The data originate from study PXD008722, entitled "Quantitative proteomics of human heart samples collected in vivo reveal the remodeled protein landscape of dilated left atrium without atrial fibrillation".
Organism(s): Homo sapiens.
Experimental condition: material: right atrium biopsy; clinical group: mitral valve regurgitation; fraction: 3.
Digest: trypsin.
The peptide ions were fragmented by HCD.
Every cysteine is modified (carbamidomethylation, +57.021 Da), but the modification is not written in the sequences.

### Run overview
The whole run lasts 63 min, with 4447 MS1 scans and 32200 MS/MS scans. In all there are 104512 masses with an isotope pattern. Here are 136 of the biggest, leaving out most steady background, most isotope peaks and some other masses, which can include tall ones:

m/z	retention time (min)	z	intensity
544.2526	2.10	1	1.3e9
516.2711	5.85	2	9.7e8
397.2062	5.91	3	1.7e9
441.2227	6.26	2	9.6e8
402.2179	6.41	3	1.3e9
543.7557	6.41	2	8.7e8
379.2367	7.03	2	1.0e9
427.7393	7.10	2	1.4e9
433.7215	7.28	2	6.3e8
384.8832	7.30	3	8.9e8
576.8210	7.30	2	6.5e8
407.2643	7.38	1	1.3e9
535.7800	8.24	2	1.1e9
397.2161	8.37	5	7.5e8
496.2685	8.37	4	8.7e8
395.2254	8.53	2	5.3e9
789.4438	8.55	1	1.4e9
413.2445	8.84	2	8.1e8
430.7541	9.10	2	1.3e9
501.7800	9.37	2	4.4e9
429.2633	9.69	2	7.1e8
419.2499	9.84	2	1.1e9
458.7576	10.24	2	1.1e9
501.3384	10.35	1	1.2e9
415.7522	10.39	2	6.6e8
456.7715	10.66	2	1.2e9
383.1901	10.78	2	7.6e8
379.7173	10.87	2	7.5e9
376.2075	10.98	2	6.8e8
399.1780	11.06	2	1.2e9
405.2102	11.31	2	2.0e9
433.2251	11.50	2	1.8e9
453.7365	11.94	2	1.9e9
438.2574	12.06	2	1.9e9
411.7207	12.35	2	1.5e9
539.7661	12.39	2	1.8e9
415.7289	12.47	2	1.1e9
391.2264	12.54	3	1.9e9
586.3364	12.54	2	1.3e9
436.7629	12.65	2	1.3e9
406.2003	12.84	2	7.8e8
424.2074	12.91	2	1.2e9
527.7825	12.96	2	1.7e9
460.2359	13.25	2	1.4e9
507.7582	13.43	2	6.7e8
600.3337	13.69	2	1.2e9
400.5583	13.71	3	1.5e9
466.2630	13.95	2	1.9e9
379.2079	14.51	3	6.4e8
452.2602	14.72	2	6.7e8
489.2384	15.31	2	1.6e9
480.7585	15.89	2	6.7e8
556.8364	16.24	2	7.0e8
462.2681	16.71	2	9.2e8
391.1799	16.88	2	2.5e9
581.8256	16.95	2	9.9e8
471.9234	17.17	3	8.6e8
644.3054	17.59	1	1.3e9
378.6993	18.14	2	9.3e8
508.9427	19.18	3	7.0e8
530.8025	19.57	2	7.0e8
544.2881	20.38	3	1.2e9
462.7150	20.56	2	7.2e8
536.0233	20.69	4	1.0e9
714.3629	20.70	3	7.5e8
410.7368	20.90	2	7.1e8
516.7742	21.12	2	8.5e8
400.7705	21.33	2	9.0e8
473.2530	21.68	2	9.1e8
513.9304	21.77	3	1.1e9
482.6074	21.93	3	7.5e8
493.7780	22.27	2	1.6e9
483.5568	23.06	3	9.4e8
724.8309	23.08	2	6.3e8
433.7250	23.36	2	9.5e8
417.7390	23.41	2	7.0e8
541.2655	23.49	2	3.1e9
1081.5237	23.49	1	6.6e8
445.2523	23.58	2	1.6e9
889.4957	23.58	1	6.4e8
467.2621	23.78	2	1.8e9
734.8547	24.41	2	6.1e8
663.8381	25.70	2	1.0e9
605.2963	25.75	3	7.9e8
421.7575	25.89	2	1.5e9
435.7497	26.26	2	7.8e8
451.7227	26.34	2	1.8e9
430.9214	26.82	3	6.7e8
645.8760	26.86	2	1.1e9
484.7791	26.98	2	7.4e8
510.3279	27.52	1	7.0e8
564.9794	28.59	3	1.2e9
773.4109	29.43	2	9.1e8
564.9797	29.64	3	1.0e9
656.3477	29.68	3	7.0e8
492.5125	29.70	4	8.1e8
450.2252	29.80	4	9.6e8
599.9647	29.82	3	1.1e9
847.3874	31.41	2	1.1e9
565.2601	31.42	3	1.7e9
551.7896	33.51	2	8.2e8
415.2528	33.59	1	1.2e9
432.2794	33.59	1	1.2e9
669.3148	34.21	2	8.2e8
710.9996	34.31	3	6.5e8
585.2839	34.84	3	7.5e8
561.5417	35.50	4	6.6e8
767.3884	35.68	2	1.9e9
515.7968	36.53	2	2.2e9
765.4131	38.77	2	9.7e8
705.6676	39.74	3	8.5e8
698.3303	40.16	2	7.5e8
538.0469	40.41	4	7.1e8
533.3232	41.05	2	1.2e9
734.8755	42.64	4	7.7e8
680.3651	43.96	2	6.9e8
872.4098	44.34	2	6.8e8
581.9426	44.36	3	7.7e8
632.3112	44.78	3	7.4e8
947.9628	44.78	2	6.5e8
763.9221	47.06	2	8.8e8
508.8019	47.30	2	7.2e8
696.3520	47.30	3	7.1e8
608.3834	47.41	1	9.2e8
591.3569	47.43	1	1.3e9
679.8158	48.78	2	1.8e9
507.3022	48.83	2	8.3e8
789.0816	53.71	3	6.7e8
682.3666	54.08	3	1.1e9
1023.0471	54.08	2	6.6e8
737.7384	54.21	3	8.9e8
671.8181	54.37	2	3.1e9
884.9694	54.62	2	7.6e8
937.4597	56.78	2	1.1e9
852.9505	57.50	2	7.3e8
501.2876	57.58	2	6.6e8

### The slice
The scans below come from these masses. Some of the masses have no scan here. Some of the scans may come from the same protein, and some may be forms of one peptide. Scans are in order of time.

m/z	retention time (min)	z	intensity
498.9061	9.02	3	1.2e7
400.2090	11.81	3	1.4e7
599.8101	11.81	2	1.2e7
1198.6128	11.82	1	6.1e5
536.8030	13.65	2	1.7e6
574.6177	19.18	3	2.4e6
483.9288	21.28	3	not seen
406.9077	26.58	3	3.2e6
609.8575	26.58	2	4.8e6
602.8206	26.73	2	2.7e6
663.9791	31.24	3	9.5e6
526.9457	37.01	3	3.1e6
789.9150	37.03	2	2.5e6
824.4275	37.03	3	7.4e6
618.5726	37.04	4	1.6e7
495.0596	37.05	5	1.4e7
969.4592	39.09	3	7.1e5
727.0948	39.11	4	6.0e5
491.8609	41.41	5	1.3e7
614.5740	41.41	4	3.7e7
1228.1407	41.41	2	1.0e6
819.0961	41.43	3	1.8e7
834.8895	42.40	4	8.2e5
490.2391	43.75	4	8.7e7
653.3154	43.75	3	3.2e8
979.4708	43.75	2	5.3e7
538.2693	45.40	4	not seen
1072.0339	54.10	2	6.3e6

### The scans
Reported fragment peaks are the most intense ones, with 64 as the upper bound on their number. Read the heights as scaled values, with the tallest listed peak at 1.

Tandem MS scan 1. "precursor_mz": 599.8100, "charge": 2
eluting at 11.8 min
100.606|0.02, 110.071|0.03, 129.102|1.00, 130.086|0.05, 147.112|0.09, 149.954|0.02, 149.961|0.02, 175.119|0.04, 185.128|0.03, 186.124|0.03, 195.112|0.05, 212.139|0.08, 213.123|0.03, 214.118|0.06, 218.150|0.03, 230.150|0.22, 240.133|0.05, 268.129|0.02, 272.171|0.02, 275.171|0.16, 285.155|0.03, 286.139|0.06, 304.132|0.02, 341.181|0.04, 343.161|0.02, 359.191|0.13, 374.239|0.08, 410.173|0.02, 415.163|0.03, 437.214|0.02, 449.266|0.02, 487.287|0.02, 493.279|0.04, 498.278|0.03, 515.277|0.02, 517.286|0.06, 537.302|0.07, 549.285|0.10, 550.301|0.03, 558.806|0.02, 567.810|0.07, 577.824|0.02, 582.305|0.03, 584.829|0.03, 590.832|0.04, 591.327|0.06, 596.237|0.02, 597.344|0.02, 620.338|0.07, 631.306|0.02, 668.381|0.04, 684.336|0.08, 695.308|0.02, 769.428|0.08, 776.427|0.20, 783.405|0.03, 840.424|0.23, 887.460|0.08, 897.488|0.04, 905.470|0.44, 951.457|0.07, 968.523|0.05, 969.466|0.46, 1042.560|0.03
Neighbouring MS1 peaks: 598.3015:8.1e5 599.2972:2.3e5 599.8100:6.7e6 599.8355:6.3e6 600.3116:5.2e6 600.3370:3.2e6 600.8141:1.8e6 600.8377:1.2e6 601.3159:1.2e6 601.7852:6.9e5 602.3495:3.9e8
Assignment: TKEGVM(+15.99)YVGAK
Probability: 0.99
Other possibilities: n/a
Protein: Gamma-synuclein (SNCG, O76070)
Marked peaks: 129.102 = y1-H2O+, 130.086 = y1-NH3+, 147.112 = y1+, 212.139 = b2-H2O+, 213.123 = b2-NH3+, 218.150 = y2+, 230.150 = b2+, 268.129 = int. EGV-H2O, 275.171 = y3+, 286.139 = int. EGV, 304.132 = int. GVM(+15.99), 341.181 = b3-H2O+, 359.191 = b3+, 374.239 = y4+, 410.173 = int. VM(+15.99)Y, 487.287 = a5+, 515.277 = b5+, 517.286 = y10-CH4SO++, 537.302 = y5+, 549.285 = y10++, 567.810 = precursor-CH4SO++, 620.338 = y6-CH4SO+, 684.336 = y6+, 776.427 = y8-CH4SO+, 783.405 = y7+, 840.424 = y8+, 905.470 = y9-CH4SO+, 951.457 = y9-H2O+, 969.466 = y9+

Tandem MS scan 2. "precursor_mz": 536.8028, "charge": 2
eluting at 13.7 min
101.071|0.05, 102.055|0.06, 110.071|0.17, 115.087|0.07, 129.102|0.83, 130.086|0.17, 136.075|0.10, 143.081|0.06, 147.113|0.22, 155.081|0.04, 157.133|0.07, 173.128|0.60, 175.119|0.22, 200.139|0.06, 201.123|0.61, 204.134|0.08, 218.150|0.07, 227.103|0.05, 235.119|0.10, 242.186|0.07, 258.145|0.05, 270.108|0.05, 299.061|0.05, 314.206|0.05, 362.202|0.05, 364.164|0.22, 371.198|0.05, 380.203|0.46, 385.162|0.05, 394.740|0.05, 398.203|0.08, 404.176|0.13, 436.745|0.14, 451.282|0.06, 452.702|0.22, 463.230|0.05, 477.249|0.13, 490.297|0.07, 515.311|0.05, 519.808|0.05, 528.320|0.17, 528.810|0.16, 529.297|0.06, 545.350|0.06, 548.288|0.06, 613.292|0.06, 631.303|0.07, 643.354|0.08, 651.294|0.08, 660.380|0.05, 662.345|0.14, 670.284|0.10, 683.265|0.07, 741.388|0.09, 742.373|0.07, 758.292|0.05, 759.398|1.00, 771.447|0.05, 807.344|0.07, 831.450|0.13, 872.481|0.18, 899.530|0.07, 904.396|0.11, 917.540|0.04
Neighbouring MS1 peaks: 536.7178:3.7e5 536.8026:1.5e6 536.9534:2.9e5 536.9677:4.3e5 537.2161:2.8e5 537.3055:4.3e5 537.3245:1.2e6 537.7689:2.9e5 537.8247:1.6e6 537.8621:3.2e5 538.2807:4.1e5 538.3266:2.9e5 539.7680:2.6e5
Assignment: SILPGDKTNK
Probability: 0.99
Other possibilities: n/a
Protein: Serine/threonine-protein kinase PAK 1 (PAK1, Q13153)
Marked peaks: 129.102 = y1-H2O+, 130.086 = y1-NH3+, 147.113 = y1+, 155.081 = int. PG, 173.128 = a2+, 201.123 = b2+, 270.108 = int. PGD, 314.206 = b3+, 362.202 = y3+, 371.198 = y7-H2O++, 380.203 = y7++, 398.203 = int. PGDK, 436.745 = y8++, 490.297 = y4+, 613.292 = int. PGDKTN, 662.345 = y6+, 741.388 = y7-H2O+, 742.373 = y7-NH3+, 759.398 = y7+, 872.481 = y8+

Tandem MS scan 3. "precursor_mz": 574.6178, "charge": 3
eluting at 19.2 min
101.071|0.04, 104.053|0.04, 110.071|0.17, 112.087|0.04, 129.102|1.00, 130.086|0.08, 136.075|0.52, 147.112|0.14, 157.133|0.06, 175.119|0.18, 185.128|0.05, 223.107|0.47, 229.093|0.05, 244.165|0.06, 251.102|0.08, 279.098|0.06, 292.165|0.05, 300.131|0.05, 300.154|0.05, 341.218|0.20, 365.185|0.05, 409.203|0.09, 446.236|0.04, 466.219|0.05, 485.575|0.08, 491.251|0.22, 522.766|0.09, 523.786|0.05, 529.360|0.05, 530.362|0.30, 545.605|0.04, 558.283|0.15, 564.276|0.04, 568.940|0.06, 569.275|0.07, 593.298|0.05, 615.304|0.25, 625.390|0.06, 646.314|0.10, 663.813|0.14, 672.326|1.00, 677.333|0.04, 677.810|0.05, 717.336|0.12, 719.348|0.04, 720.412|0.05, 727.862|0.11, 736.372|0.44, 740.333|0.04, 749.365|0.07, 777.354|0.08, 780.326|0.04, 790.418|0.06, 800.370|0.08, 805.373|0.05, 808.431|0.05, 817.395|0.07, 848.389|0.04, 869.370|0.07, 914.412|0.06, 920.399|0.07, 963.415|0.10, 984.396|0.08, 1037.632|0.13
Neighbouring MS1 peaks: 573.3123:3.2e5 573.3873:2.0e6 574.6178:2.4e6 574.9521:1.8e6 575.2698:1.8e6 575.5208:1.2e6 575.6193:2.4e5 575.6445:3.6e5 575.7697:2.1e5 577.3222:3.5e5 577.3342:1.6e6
Assignment: SYKNNALNPEEMRR
Probability: 0.99
Other possibilities: n/a
Protein: Importin subunit alpha-7 (KPNA6, O60684)
Marked peaks: 104.053 = imm(M), 112.087 = imm(R-NH3), 136.075 = imm(Y), 157.133 = int. AL-CO, 175.119 = y1+, 185.128 = int. AL, 223.107 = a2+, 229.093 = int. NN, 251.102 = b2+, 292.165 = int. YK, 300.131 = int. NNA, 409.203 = y6++, 466.219 = y7++, 491.251 = y12+++, 522.766 = y8++, 545.605 = y13+++, 558.283 = y9++, 568.940 = precursor-NH3+++, 569.275 = precursor-NH3+++ iso1, 615.304 = y10++, 663.813 = y11-NH3++, 672.326 = y11++, 727.862 = y12-NH3++, 736.372 = y12++, 800.370 = y6-NH3+, 817.395 = y6+, 914.412 = y7-NH3+

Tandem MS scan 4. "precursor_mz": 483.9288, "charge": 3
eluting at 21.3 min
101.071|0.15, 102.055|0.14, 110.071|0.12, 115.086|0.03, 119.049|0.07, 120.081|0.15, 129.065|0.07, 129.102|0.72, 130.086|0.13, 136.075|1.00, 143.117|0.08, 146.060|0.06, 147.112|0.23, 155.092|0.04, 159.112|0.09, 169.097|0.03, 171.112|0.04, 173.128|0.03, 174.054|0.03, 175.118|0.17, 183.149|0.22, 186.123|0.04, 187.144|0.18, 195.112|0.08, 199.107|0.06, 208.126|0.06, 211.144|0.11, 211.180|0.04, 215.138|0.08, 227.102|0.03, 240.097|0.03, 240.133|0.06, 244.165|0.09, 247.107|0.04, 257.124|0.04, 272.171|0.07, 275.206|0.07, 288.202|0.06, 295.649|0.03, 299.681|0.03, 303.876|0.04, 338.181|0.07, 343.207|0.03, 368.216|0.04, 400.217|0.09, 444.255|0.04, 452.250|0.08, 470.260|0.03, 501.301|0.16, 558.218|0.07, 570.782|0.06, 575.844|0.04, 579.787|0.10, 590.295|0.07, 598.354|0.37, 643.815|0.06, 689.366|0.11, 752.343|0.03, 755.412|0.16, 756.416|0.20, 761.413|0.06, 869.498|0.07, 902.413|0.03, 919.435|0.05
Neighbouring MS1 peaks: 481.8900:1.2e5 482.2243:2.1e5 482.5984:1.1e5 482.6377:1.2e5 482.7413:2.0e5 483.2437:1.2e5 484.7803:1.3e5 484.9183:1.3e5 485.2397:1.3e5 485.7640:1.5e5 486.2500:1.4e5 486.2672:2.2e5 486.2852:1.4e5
Assignment: GDKVW(+3.99)VYPPEKK
Probability: 0.90
Other possibilities: n/a
Protein: Hemopexin (HPX, P02790)
Marked peaks: 102.055 = imm(E), 129.102 = y1-H2O+, 130.086 = y1-NH3+, 136.075 = imm(Y), 147.112 = y1+, 275.206 = y2+, 295.649 = b5++, 299.681 = y5++, 400.217 = b4+, 452.250 = int. PPEK, 501.301 = y4+, 590.295 = b5+, 598.354 = y5+, 689.366 = b6+, 761.413 = y6+

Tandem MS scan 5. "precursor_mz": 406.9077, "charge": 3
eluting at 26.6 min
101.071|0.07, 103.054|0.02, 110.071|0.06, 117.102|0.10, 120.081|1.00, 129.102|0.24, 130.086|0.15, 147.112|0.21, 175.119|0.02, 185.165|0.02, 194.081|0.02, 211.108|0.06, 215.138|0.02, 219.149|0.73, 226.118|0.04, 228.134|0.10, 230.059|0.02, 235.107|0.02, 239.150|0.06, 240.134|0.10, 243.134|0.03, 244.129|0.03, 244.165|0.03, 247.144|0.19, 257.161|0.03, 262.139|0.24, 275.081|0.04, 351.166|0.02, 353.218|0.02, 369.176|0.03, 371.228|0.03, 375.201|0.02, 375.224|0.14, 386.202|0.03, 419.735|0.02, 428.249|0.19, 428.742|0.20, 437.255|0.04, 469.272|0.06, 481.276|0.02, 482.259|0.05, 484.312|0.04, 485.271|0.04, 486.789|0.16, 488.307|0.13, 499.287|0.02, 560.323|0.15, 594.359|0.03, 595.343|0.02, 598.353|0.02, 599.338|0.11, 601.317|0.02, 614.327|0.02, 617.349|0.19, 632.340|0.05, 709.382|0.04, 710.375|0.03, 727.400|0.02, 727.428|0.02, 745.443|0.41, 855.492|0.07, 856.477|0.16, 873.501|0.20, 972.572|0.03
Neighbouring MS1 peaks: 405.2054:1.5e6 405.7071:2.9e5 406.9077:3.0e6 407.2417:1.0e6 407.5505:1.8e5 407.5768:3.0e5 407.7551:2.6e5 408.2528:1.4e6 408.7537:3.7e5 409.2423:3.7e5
Assignment: VFVQKEILDK
Probability: 0.99
Other possibilities: n/a
Protein: 4-trimethylaminobutyraldehyde dehydrogenase (ALDH9A1, P49189)
Marked peaks: 101.071 = imm(Q), 120.081 = imm(F), 129.102 = y1-H2O+, 130.086 = y1-NH3+, 147.112 = y1+, 215.138 = int. EI-CO, 219.149 = a2+, 228.134 = int. VQ, 243.134 = int. EI, 244.129 = y2-H2O+, 247.144 = b2+, 257.161 = int. QK, 262.139 = y2+, 353.218 = int. KEI-H2O, 371.228 = int. KEI, 375.201 = int. FVQ, 375.224 = y3+, 386.202 = int. QKE, 428.249 = y7-H2O++, 428.742 = y7-NH3++, 437.255 = y7++, 484.312 = int. KEIL, 485.271 = int. VQKE, 486.789 = y8++, 488.307 = y4+, 499.287 = int. QKEI, 560.323 = y9++, 599.338 = y5-H2O+, 617.349 = y5+, 727.428 = y6-H2O+, 745.443 = y6+, 855.492 = y7-H2O+, 856.477 = y7-NH3+, 873.501 = y7+, 972.572 = y8+

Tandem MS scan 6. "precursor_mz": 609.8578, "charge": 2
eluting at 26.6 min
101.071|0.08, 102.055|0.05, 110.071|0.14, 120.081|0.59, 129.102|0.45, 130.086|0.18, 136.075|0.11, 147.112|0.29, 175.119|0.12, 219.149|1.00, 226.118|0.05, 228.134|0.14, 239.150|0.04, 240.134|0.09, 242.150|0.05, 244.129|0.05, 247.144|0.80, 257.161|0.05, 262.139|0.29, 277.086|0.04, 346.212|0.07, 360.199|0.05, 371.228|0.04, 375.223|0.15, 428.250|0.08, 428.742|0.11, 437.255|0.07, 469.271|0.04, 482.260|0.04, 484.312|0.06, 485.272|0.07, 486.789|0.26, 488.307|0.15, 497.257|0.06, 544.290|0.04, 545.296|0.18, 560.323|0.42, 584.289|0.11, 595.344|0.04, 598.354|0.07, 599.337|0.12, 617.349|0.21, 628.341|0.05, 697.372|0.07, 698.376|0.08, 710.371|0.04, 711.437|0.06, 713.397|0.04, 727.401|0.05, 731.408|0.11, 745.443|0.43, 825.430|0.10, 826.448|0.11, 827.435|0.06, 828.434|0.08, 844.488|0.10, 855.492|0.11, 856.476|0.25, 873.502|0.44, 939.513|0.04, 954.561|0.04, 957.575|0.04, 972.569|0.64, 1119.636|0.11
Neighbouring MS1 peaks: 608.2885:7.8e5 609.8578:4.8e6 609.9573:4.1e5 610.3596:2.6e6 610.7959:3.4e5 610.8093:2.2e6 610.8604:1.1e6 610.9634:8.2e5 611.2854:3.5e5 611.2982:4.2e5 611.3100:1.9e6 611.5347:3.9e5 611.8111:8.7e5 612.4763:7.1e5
The same neutral mass as scan 5, at another charge and at about the same time. The peaks in common include that scan's y4+, y5+, y6+, y7+, y7++, y8+, y8++ and y9++.
Assignment: VFVQKEILDK
Probability: 0.99
Other possibilities: n/a
Protein: 4-trimethylaminobutyraldehyde dehydrogenase (ALDH9A1, P49189)
Marked peaks: 101.071 = imm(Q), 102.055 = imm(E), 120.081 = imm(F), 129.102 = y1-H2O+, 130.086 = y1-NH3+, 147.112 = y1+, 219.149 = a2+, 228.134 = int. VQ, 244.129 = y2-H2O+, 247.144 = b2+, 257.161 = int. QK, 262.139 = y2+, 346.212 = b3+, 371.228 = int. KEI, 375.223 = y3+, 428.250 = y7-H2O++, 428.742 = y7-NH3++, 437.255 = y7++, 484.312 = int. KEIL, 485.272 = int. VQKE, 486.789 = y8++, 488.307 = y4+, 560.323 = y9++, 599.337 = y5-H2O+, 617.349 = y5+, 713.397 = b6-H2O+, 731.408 = b6+, 745.443 = y6+, 844.488 = b7+, 855.492 = y7-H2O+, 856.476 = y7-NH3+, 873.502 = y7+, 954.561 = y8-H2O+, 957.575 = b8+, 972.569 = y8+, 1119.636 = y9+

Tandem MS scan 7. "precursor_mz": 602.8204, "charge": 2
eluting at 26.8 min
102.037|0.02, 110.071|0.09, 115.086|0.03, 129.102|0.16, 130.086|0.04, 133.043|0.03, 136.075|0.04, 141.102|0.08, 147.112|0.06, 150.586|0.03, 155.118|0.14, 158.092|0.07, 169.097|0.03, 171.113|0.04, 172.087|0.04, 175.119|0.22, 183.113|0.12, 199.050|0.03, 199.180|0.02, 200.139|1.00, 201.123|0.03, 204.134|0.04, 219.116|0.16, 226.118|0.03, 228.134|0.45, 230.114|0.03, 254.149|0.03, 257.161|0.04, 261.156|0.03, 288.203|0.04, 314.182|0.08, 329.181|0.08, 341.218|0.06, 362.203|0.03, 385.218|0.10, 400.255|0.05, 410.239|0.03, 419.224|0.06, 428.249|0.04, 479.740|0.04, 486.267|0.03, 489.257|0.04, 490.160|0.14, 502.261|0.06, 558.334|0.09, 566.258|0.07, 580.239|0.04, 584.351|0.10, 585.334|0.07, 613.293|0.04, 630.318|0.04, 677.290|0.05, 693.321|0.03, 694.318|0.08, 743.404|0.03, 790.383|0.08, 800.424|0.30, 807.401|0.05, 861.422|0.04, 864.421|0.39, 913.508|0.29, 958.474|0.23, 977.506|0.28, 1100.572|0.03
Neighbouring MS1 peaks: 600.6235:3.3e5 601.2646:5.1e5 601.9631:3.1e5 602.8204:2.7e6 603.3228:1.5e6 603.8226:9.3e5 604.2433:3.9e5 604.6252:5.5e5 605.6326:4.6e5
Assignment: NIIGLQM(+15.99)GTNK
Probability: 0.99
Other possibilities: n/a
Protein: Calponin-1 (CNN1, P51911)
Marked peaks: 129.102 = y1-H2O+, 130.086 = y1-NH3+, 147.112 = y1+, 171.113 = int. IG, 200.139 = a2+, 228.134 = b2+, 261.156 = y2+, 341.218 = b3+, 362.203 = y3+, 419.224 = y4+, 489.257 = y9++, 502.261 = y5-CH4SO+, 566.258 = y5+, 630.318 = y6-CH4SO+, 677.290 = y6-NH3+, 694.318 = y6+, 743.404 = y7-CH4SO+, 800.424 = y8-CH4SO+, 807.401 = y7+, 864.421 = y8+, 913.508 = y9-CH4SO+, 977.506 = y9+

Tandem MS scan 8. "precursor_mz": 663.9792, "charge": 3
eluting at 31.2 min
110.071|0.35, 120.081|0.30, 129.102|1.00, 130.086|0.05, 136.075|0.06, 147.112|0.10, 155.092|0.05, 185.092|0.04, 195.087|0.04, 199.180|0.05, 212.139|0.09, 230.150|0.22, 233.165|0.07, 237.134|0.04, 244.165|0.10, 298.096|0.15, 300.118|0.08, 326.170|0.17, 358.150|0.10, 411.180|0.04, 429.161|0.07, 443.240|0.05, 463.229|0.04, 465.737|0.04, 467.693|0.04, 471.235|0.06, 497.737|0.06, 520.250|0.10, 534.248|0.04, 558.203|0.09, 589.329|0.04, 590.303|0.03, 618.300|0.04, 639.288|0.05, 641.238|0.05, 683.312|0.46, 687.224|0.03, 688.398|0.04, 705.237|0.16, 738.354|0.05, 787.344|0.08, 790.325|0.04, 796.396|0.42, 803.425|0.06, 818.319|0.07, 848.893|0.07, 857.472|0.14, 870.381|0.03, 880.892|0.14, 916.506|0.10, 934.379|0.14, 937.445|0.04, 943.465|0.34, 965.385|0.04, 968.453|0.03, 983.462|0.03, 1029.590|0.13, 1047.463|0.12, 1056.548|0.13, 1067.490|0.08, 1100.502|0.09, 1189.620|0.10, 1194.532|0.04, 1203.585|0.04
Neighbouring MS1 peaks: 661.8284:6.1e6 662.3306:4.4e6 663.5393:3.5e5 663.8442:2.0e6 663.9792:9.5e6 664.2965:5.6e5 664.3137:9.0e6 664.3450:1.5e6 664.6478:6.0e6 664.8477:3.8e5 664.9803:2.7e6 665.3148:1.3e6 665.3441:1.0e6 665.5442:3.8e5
Assignment: TKPSDEEM(+15.99)LFIYGH(+15.99)YK
Probability: 0.40
Other possibilities: n/a
Protein: Acyl-CoA-binding protein (DBI, P07108), if the peptide is right
Marked peaks: 110.071 = imm(H), 120.081 = imm(F), 129.102 = y1-H2O+, 130.086 = y1-NH3+, 136.075 = imm(Y), 147.112 = y1+, 185.092 = int. PS, 212.139 = b2-H2O+, 230.150 = b2+, 300.118 = int. PSD, 429.161 = int. PSDE, 463.229 = y3+, 467.693 = b8++, 520.250 = y4+, 558.203 = int. PSDEE, 683.312 = y5+, 705.237 = int. PSDEEM(+15.99), 787.344 = b7+, 796.396 = y6+, 848.893 = y14-CH4SO++, 870.381 = b8-CH4SO+, 880.892 = y14++, 934.379 = b8+, 943.465 = y7+, 983.462 = b9-CH4SO+, 1047.463 = b9+, 1056.548 = y8+, 1194.532 = b10+, 1203.585 = y9+

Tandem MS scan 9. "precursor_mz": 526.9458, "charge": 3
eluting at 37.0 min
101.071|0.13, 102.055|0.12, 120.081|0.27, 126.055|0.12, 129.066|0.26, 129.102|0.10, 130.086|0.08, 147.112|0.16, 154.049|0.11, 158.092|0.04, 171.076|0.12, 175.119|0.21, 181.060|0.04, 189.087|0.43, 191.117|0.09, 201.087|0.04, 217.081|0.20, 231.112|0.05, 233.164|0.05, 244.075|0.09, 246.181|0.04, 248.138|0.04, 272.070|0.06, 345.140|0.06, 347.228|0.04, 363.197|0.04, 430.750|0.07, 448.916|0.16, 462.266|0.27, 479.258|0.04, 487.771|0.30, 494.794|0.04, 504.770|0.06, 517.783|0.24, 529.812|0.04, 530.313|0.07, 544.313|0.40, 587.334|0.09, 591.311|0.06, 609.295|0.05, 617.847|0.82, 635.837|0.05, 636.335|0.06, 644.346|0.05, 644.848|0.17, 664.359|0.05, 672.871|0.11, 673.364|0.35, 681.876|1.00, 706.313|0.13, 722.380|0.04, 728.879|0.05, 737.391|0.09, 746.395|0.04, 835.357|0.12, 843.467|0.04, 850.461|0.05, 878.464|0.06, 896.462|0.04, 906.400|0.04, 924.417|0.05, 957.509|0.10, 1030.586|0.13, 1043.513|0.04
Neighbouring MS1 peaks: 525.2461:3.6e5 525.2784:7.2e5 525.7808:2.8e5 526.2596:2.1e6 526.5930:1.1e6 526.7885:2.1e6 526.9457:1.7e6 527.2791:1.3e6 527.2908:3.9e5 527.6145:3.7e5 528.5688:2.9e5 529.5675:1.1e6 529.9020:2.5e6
Assignment: SEQFINLREVSTR
Probability: 0.99
Other possibilities: n/a
Protein: Calpain-1 catalytic subunit (CAPN1, P07384)
Marked peaks: 101.071 = imm(Q), 102.055 = imm(E), 120.081 = imm(F), 158.092 = y1-NH3+, 175.119 = y1+, 189.087 = a2+, 217.081 = b2+, 345.140 = b3+, 363.197 = y3+, 430.750 = y7++, 462.266 = y4+, 479.258 = y8-NH3++, 487.771 = y8++, 544.313 = y9++, 591.311 = y5+, 617.847 = y10++, 672.871 = y11-H2O++, 673.364 = y11-NH3++, 681.876 = y11++, 737.391 = y12-H2O++, 746.395 = y12++, 843.467 = y7-NH3+, 957.509 = y8-NH3+

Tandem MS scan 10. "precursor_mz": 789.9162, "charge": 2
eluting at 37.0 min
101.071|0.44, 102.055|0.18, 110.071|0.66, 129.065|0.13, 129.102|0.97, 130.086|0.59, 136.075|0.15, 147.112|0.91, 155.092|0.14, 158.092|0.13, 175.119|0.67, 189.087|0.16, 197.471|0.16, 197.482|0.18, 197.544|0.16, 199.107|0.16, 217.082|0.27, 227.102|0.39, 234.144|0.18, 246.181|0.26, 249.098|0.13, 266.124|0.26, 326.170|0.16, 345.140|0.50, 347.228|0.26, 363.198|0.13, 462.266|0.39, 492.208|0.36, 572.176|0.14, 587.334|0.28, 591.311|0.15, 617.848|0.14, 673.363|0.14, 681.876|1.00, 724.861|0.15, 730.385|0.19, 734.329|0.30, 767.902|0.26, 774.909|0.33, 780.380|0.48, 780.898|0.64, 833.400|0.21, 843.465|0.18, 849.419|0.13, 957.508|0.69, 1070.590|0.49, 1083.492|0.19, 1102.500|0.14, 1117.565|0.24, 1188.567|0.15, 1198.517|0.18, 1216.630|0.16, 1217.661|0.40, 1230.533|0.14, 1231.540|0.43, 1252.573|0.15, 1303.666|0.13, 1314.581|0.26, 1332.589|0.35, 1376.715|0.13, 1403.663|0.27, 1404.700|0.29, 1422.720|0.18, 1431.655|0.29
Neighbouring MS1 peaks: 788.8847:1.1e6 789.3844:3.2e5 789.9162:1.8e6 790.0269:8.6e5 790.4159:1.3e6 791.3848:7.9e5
The same neutral mass as scan 9, at another charge and at about the same time. Recurring here: scan 9's b2+, b3+, y1+, y3+, y4+, y5+, y10++ and y11++.
Assignment: SEQFINLREVSTR
Probability: 0.99
Other possibilities: n/a
Protein: Calpain-1 catalytic subunit (CAPN1, P07384)
Marked peaks: 101.071 = imm(Q), 102.055 = imm(E), 158.092 = y1-NH3+, 175.119 = y1+, 189.087 = a2+, 217.082 = b2+, 345.140 = b3+, 363.198 = y3+, 462.266 = y4+, 492.208 = b4+, 591.311 = y5+, 617.848 = y10++, 673.363 = y11-NH3++, 681.876 = y11++, 730.385 = y6-NH3+, 843.465 = y7-NH3+, 957.508 = y8-NH3+, 1070.590 = y9-NH3+, 1117.565 = b9+, 1216.630 = b10+, 1217.661 = y10-NH3+, 1303.666 = b11+, 1376.715 = a12+, 1404.700 = b12+

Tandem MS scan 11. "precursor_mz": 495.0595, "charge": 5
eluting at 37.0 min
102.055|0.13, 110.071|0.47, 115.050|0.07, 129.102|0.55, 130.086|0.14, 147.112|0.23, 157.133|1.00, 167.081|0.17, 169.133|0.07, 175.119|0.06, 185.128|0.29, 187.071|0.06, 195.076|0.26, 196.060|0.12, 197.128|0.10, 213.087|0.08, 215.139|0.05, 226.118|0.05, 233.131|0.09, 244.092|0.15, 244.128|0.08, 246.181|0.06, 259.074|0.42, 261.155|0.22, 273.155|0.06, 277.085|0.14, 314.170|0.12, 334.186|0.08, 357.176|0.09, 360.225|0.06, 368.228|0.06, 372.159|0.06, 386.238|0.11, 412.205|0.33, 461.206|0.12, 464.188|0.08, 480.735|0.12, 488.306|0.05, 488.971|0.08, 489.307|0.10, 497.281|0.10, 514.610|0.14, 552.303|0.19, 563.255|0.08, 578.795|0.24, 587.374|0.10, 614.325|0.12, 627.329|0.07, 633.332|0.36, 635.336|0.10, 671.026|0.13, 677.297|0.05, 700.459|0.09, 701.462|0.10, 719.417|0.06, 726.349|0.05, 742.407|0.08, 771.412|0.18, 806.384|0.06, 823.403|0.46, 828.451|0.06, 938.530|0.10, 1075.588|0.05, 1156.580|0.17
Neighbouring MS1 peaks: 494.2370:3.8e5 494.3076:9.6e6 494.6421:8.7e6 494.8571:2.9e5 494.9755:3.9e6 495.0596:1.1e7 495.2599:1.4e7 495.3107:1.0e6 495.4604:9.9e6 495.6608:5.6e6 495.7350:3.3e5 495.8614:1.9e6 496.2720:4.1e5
Assignment: AIEM(+15.99)LGGELGSKIPVHPNDHVNK
Probability: 0.99
Other possibilities: n/a
Protein: Fumarate hydratase, mitochondrial (FH, P07954)
Marked peaks: 102.055 = imm(E), 110.071 = imm(H), 115.050 = int. GG, 129.102 = y1-H2O+, 130.086 = y1-NH3+, 147.112 = y1+, 157.133 = a2+, 169.133 = int. PV-CO, 185.128 = b2+, 187.071 = int. GE, 197.128 = int. PV, 244.092 = int. GGE, 244.128 = y2-NH3+, 259.074 = int. EM(+15.99)-H2O, 261.155 = y2+, 273.155 = int. GSK, 277.085 = int. EM(+15.99), 314.170 = b3+, 334.186 = int. PVH, 357.176 = int. LGGE, 360.225 = y3+, 386.238 = int. LGSK, 412.205 = y7++, 461.206 = b4+, 464.188 = int. HPND, 480.735 = y8++, 497.281 = y4+, 514.610 = y14+++, 552.303 = y15+++, 563.255 = int. PNDHV, 578.795 = y10++, 614.325 = y17+++, 633.332 = y18+++, 635.336 = y11++, 671.026 = y19+++, 677.297 = int. PNDHVN, 726.349 = y6+, 771.412 = y14++, 806.384 = y7-NH3+, 823.403 = y7+, 1156.580 = y10+

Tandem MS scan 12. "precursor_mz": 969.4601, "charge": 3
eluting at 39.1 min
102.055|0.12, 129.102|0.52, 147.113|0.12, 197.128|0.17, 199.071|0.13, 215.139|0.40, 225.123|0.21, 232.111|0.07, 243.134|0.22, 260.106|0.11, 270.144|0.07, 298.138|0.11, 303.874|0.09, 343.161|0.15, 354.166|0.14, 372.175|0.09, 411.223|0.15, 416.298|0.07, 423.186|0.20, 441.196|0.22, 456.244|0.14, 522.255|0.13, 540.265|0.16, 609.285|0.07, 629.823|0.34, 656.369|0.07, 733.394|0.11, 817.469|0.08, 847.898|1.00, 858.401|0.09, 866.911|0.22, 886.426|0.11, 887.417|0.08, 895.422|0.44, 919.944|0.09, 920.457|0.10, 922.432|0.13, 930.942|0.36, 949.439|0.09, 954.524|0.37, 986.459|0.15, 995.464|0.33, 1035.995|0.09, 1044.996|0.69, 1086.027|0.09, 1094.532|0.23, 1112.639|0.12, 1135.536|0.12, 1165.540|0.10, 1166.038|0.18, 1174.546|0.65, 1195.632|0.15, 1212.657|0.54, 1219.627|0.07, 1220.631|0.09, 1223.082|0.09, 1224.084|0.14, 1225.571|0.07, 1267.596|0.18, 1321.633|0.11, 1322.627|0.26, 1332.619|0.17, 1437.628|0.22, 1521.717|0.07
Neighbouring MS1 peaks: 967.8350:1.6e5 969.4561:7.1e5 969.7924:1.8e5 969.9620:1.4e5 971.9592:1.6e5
Assignment: ELESVCVVEAGPGTCTFDHRHLYTK isolated at M+1
Probability: 0.99
Other possibilities: n/a
Protein: 2',5'-phosphodiesterase 12 (PDE12, Q6L8Q7)
Marked peaks: 102.055 = a1+, 129.102 = y1-H2O+, 147.113 = y1+, 215.139 = a2+, 225.123 = b2-H2O+, 232.111 = int. VC-CO, 243.134 = b2+, 260.106 = int. VC, 354.166 = b3-H2O+, 372.175 = b3+, 411.223 = y3+, 441.196 = b4-H2O+, 540.265 = b5-H2O+, 817.469 = y6+, 858.401 = y14-NH3++, 866.911 = y14++, 886.426 = y15-H2O++, 895.422 = y15++, 922.432 = y16-NH3++, 930.942 = y16++, 954.524 = y7+, 986.459 = y17-H2O++, 995.464 = y17++, 1035.995 = y18-H2O++, 1044.996 = y18++, 1086.027 = y19-NH3++, 1094.532 = y19++, 1165.540 = y20-H2O++, 1166.038 = y20-NH3++, 1174.546 = y20++, 1224.084 = y21++, 1267.596 = y22++

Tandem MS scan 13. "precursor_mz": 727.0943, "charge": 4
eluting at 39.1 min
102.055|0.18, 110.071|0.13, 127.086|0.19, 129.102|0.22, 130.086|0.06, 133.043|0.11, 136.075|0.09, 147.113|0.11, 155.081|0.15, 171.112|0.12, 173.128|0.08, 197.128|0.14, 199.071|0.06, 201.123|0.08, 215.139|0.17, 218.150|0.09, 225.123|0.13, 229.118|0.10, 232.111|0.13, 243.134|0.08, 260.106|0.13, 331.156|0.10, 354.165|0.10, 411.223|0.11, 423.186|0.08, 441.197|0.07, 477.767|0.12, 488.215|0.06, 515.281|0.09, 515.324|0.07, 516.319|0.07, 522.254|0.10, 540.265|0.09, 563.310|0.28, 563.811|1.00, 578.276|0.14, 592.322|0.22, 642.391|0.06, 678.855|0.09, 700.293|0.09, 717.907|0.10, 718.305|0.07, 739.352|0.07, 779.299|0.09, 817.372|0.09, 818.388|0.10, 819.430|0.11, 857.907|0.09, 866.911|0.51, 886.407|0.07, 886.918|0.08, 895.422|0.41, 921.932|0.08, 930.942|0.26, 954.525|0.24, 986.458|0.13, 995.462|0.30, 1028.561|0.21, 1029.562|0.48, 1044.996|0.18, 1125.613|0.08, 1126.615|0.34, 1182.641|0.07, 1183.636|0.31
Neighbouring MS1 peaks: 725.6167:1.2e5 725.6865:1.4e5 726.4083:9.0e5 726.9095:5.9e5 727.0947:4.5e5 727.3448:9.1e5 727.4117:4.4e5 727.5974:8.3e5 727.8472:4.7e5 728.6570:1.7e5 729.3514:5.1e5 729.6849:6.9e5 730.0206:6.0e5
Assignment: ELESVCVVEAGPGTCTFDHRHLYTK
Probability: 0.99
Other possibilities: n/a
Protein: 2',5'-phosphodiesterase 12 (PDE12, Q6L8Q7)
Marked peaks: 102.055 = a1+, 110.071 = imm(H), 127.086 = int. GP-CO, 129.102 = y1-H2O+, 130.086 = y1-NH3+, 133.043 = imm(C(cam)), 136.075 = imm(Y), 147.113 = y1+, 155.081 = int. GP, 201.123 = int. VE-CO, 215.139 = a2+, 225.123 = b2-H2O+, 229.118 = int. VE, 232.111 = int. VC-CO, 243.134 = b2+, 260.106 = int. VC, 354.165 = b3-H2O+, 411.223 = y3+, 441.197 = b4-H2O+, 477.767 = y7++, 488.215 = int. CVVE, 540.265 = b5-H2O+, 578.276 = y14+++, 700.293 = b6-H2O+, 718.305 = b6+, 739.352 = y11++, 817.372 = b7+, 818.388 = y13++, 857.907 = y14-H2O++, 866.911 = y14++, 886.918 = y15-NH3++, 895.422 = y15++, 921.932 = y16-H2O++, 930.942 = y16++, 954.525 = y7+, 986.458 = y17-H2O++, 995.462 = y17++, 1044.996 = y18++

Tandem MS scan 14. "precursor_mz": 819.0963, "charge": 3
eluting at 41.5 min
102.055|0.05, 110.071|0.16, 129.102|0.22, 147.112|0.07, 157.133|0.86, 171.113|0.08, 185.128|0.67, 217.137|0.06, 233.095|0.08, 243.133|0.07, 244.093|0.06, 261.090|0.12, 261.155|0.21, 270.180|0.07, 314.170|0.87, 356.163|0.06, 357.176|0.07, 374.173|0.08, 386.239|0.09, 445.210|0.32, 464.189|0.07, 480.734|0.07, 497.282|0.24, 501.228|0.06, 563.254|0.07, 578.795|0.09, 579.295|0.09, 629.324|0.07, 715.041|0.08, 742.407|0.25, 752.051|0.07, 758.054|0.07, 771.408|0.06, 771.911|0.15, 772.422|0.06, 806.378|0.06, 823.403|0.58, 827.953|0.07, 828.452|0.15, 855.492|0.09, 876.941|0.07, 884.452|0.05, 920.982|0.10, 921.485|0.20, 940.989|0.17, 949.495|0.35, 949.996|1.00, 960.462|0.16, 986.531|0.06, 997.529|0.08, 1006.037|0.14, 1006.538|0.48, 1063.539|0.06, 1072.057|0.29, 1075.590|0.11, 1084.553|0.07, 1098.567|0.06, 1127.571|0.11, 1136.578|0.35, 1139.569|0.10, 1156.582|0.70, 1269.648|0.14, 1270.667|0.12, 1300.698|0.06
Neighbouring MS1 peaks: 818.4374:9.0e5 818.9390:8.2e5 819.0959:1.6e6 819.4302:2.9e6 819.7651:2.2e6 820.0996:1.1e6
Relative to scan 11, the neutral mass is about 15.99 Da lighter. Shared peaks include scan 11's y1+, y2+, y4+, y7+, y8++, y10+, y10++ and y14++. Shifted by that mass: scan 11's b4+ to 445.210.
Assignment: AIEMLGGELGSKIPVHPNDHVNK
Probability: 0.99
Other possibilities: n/a
Protein: Fumarate hydratase, mitochondrial (FH, P07954)
Marked peaks: 102.055 = imm(E), 110.071 = imm(H), 129.102 = y1-H2O+, 147.112 = y1+, 157.133 = a2+, 171.113 = int. LG, 185.128 = b2+, 233.095 = int. EM-CO, 243.133 = int. IE, 244.093 = int. GGE, 261.090 = int. EM, 261.155 = y2+, 314.170 = b3+, 356.163 = int. IEM-H2O, 357.176 = int. LGGE, 374.173 = int. IEM, 386.239 = int. LGSK, 445.210 = b4+, 464.189 = int. HPND, 480.734 = y8++, 497.282 = y4+, 563.254 = int. PNDHV, 578.795 = y10++, 579.295 = y10++ iso1, 771.408 = y14++, 806.378 = y7-NH3+, 823.403 = y7+, 827.953 = y15++, 920.982 = y17++, 921.485 = y17++ iso1, 940.989 = y18-NH3++, 949.495 = y18++, 960.462 = y8+, 997.529 = y19-NH3++, 1006.037 = y19++, 1127.571 = y21-NH3++, 1156.582 = y10+

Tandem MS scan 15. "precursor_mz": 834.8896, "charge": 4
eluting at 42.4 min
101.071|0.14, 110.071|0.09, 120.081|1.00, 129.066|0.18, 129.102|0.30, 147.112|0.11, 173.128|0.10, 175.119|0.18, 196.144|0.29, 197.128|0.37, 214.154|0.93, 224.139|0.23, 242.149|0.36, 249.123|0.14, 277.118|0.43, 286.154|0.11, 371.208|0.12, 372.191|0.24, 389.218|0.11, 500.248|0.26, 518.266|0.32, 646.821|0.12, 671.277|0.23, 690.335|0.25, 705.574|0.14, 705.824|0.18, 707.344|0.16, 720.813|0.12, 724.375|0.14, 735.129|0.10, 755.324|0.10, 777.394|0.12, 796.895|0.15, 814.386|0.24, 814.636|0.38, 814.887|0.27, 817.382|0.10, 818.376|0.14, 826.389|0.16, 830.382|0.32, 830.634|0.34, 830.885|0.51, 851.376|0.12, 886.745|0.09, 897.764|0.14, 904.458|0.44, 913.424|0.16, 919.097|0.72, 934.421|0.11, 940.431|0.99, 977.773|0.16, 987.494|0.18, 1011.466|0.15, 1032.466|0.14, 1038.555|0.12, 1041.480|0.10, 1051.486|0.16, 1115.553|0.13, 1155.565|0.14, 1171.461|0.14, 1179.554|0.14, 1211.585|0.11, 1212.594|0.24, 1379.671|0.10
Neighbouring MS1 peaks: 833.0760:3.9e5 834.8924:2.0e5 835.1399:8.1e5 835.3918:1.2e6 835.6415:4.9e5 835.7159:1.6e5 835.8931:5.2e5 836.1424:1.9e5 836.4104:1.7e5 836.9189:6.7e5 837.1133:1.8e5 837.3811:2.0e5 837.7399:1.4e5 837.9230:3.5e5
Assignment: QIFEPGLGM(+15.99)EHCDTLNVSLQM(+15.99)GSNKGASQR
Probability: 0.90
Other possibilities: n/a
Protein: Calponin-1 (CNN1, P51911)
Marked peaks: 101.071 = a1+, 110.071 = imm(H), 120.081 = imm(F), 129.066 = int. GA, 175.119 = y1+, 214.154 = a2+, 224.139 = b2-H2O+, 242.149 = b2+, 249.123 = int. FE-CO, 277.118 = int. FE, 286.154 = y2-NH3+, 371.208 = b3-H2O+, 372.191 = b3-NH3+, 389.218 = b3+, 500.248 = b4-H2O+, 518.266 = b4+, 646.821 = y12++, 690.335 = y13++, 796.895 = y15++, 830.382 = precursor-H2O++++, 830.634 = precursor-NH3++++, 830.885 = precursor-NH3++++ iso1, 851.376 = y23+++, 904.458 = y9+, 940.431 = b25+++, 987.494 = y10-CH4SO+, 1032.466 = y28+++, 1041.480 = y19++, 1051.486 = y10+, 1115.553 = y11-CH4SO+, 1179.554 = y11+, 1379.671 = y13+

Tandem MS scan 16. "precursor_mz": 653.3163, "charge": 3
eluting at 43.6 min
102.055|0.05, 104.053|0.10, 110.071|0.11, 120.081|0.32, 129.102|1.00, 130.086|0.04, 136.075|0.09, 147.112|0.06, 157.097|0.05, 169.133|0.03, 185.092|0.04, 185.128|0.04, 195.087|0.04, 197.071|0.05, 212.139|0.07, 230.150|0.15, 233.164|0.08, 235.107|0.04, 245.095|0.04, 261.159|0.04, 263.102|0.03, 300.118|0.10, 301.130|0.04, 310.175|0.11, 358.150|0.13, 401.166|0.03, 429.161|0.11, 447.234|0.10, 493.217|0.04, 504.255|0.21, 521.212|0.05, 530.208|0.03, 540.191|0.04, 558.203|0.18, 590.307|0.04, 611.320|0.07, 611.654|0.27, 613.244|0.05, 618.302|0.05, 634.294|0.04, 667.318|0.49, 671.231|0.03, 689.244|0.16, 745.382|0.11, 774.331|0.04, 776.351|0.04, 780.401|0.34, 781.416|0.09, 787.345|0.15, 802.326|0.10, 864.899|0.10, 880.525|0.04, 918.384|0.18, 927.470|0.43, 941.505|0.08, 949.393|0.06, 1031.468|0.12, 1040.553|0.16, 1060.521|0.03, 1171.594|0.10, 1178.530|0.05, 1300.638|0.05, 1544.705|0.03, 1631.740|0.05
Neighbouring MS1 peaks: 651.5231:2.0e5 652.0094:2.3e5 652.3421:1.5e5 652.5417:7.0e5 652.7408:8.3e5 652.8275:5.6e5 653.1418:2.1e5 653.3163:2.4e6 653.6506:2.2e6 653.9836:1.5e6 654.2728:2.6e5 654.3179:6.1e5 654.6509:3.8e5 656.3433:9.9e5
Assignment: TKPSDEEMLFIYGHYK
Probability: 0.99
Other possibilities: n/a
Protein: Acyl-CoA-binding protein (DBI, P07108)
Marked peaks: 102.055 = imm(E), 104.053 = imm(M), 110.071 = imm(H), 120.081 = imm(F), 129.102 = y1-H2O+, 130.086 = y1-NH3+, 136.075 = imm(Y), 147.112 = y1+, 157.097 = int. PS-CO, 185.092 = int. PS, 195.087 = int. GH, 212.139 = b2-H2O+, 230.150 = b2+, 233.164 = int. LF-CO, 261.159 = int. LF, 300.118 = int. PSD, 301.130 = int. HY, 310.175 = y2+, 358.150 = int. YGH, 429.161 = int. PSDE, 447.234 = y3+, 504.255 = y4+, 521.212 = int. YGHY, 558.203 = int. PSDEE, 667.318 = y5+, 689.244 = int. PSDEEM, 780.401 = y6+, 787.345 = b7+, 864.899 = y14++, 918.384 = b8+, 927.470 = y7+, 1031.468 = b9+, 1040.553 = y8+, 1171.594 = y9+, 1178.530 = b10+, 1300.638 = y10+, 1544.705 = y12+, 1631.740 = y13+

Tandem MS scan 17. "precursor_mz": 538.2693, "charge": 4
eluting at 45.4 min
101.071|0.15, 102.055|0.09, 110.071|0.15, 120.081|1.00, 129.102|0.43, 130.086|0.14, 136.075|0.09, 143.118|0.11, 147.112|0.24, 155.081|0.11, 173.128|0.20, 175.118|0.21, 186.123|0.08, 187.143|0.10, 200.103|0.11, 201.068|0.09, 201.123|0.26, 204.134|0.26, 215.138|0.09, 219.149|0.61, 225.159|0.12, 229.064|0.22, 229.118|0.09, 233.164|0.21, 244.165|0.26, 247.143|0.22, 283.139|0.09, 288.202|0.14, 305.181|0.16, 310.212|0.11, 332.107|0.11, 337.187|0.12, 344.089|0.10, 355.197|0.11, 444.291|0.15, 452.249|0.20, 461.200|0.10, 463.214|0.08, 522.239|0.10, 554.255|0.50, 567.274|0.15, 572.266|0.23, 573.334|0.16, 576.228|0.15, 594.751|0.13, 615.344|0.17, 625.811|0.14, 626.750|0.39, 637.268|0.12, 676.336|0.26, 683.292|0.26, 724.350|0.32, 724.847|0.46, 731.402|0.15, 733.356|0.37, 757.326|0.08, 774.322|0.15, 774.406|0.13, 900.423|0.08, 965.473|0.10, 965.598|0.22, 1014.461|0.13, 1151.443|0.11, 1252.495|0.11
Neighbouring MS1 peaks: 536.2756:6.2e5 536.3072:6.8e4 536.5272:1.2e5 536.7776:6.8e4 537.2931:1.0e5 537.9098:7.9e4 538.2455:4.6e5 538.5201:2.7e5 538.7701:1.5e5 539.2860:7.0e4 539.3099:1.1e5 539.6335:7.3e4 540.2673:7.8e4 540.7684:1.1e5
Assignment: QATVGDINTERPGMLDFTGK
Probability: 0.99
Other possibilities: n/a
Protein: Acyl-CoA-binding protein (DBI, P07108)
Marked peaks: 101.071 = a1+, 102.055 = imm(E), 120.081 = imm(F), 129.102 = y1-H2O+, 130.086 = y1-NH3+, 147.112 = y1+, 186.123 = y2-H2O+, 200.103 = b2+, 204.134 = y2+, 283.139 = b3-H2O+, 305.181 = y3+, 452.249 = y4+, 554.255 = b6-H2O+, 567.274 = y5+, 572.266 = b6+, 625.811 = y11++, 676.336 = y12++, 724.350 = y13-H2O++, 724.847 = y13-NH3++, 733.356 = y13++, 965.473 = y9+

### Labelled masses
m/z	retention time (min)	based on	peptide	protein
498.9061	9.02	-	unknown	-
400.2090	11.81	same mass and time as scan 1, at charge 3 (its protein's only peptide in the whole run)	TKEGVM(+15.99)YVGAK	SNCG (rests on one peptide)
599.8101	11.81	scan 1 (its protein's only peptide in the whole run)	TKEGVM(+15.99)YVGAK	SNCG (rests on one peptide)
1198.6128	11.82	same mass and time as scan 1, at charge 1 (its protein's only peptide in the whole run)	TKEGVM(+15.99)YVGAK	SNCG (rests on one peptide)
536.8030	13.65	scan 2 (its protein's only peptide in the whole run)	SILPGDKTNK	PAK1 (rests on one peptide)
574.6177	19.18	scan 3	SYKNNALNPEEMRR	KPNA6
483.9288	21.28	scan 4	GDKVW(+3.99)VYPPEKK	HPX
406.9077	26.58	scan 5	VFVQKEILDK	ALDH9A1
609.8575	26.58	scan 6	VFVQKEILDK	ALDH9A1
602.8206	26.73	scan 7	NIIGLQM(+15.99)GTNK	CNN1
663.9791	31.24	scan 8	TKPSDEEM(+15.99)LFIYGH(+15.99)YK (only a guess)	DBI, if the peptide is right
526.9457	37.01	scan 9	SEQFINLREVSTR	CAPN1
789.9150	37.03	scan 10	SEQFINLREVSTR	CAPN1
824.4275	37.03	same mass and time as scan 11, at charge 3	AIEM(+15.99)LGGELGSKIPVHPNDHVNK	FH
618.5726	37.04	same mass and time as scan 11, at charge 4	AIEM(+15.99)LGGELGSKIPVHPNDHVNK	FH
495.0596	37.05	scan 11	AIEM(+15.99)LGGELGSKIPVHPNDHVNK	FH
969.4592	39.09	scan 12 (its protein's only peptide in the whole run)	ELESVCVVEAGPGTCTFDHRHLYTK isolated at M+1	PDE12 (rests on one peptide)
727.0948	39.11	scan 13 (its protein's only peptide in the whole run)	ELESVCVVEAGPGTCTFDHRHLYTK	PDE12 (rests on one peptide)
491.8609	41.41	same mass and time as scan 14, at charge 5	AIEMLGGELGSKIPVHPNDHVNK	FH
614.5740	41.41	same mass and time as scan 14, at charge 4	AIEMLGGELGSKIPVHPNDHVNK	FH
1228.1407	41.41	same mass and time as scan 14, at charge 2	AIEMLGGELGSKIPVHPNDHVNK	FH
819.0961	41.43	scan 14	AIEMLGGELGSKIPVHPNDHVNK	FH
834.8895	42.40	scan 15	QIFEPGLGM(+15.99)EHCDTLNVSLQM(+15.99)GSNKGASQR	CNN1
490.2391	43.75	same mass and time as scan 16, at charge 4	TKPSDEEMLFIYGHYK	DBI
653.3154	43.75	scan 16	TKPSDEEMLFIYGHYK	DBI
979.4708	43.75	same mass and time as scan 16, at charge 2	TKPSDEEMLFIYGHYK	DBI
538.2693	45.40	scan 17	QATVGDINTERPGMLDFTGK	DBI
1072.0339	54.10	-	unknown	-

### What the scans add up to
- Scans 7 and 15: 2 peptides of Calponin-1 (CNN1, P51911). These scans cover residues 162-172 and 227-256 of its 297 residues.
- Scans 16 and 17: 2 peptides of Acyl-CoA-binding protein (DBI, P07108). These scans cover residues 18-53 of its 87 residues. Scan 8 may belong here too.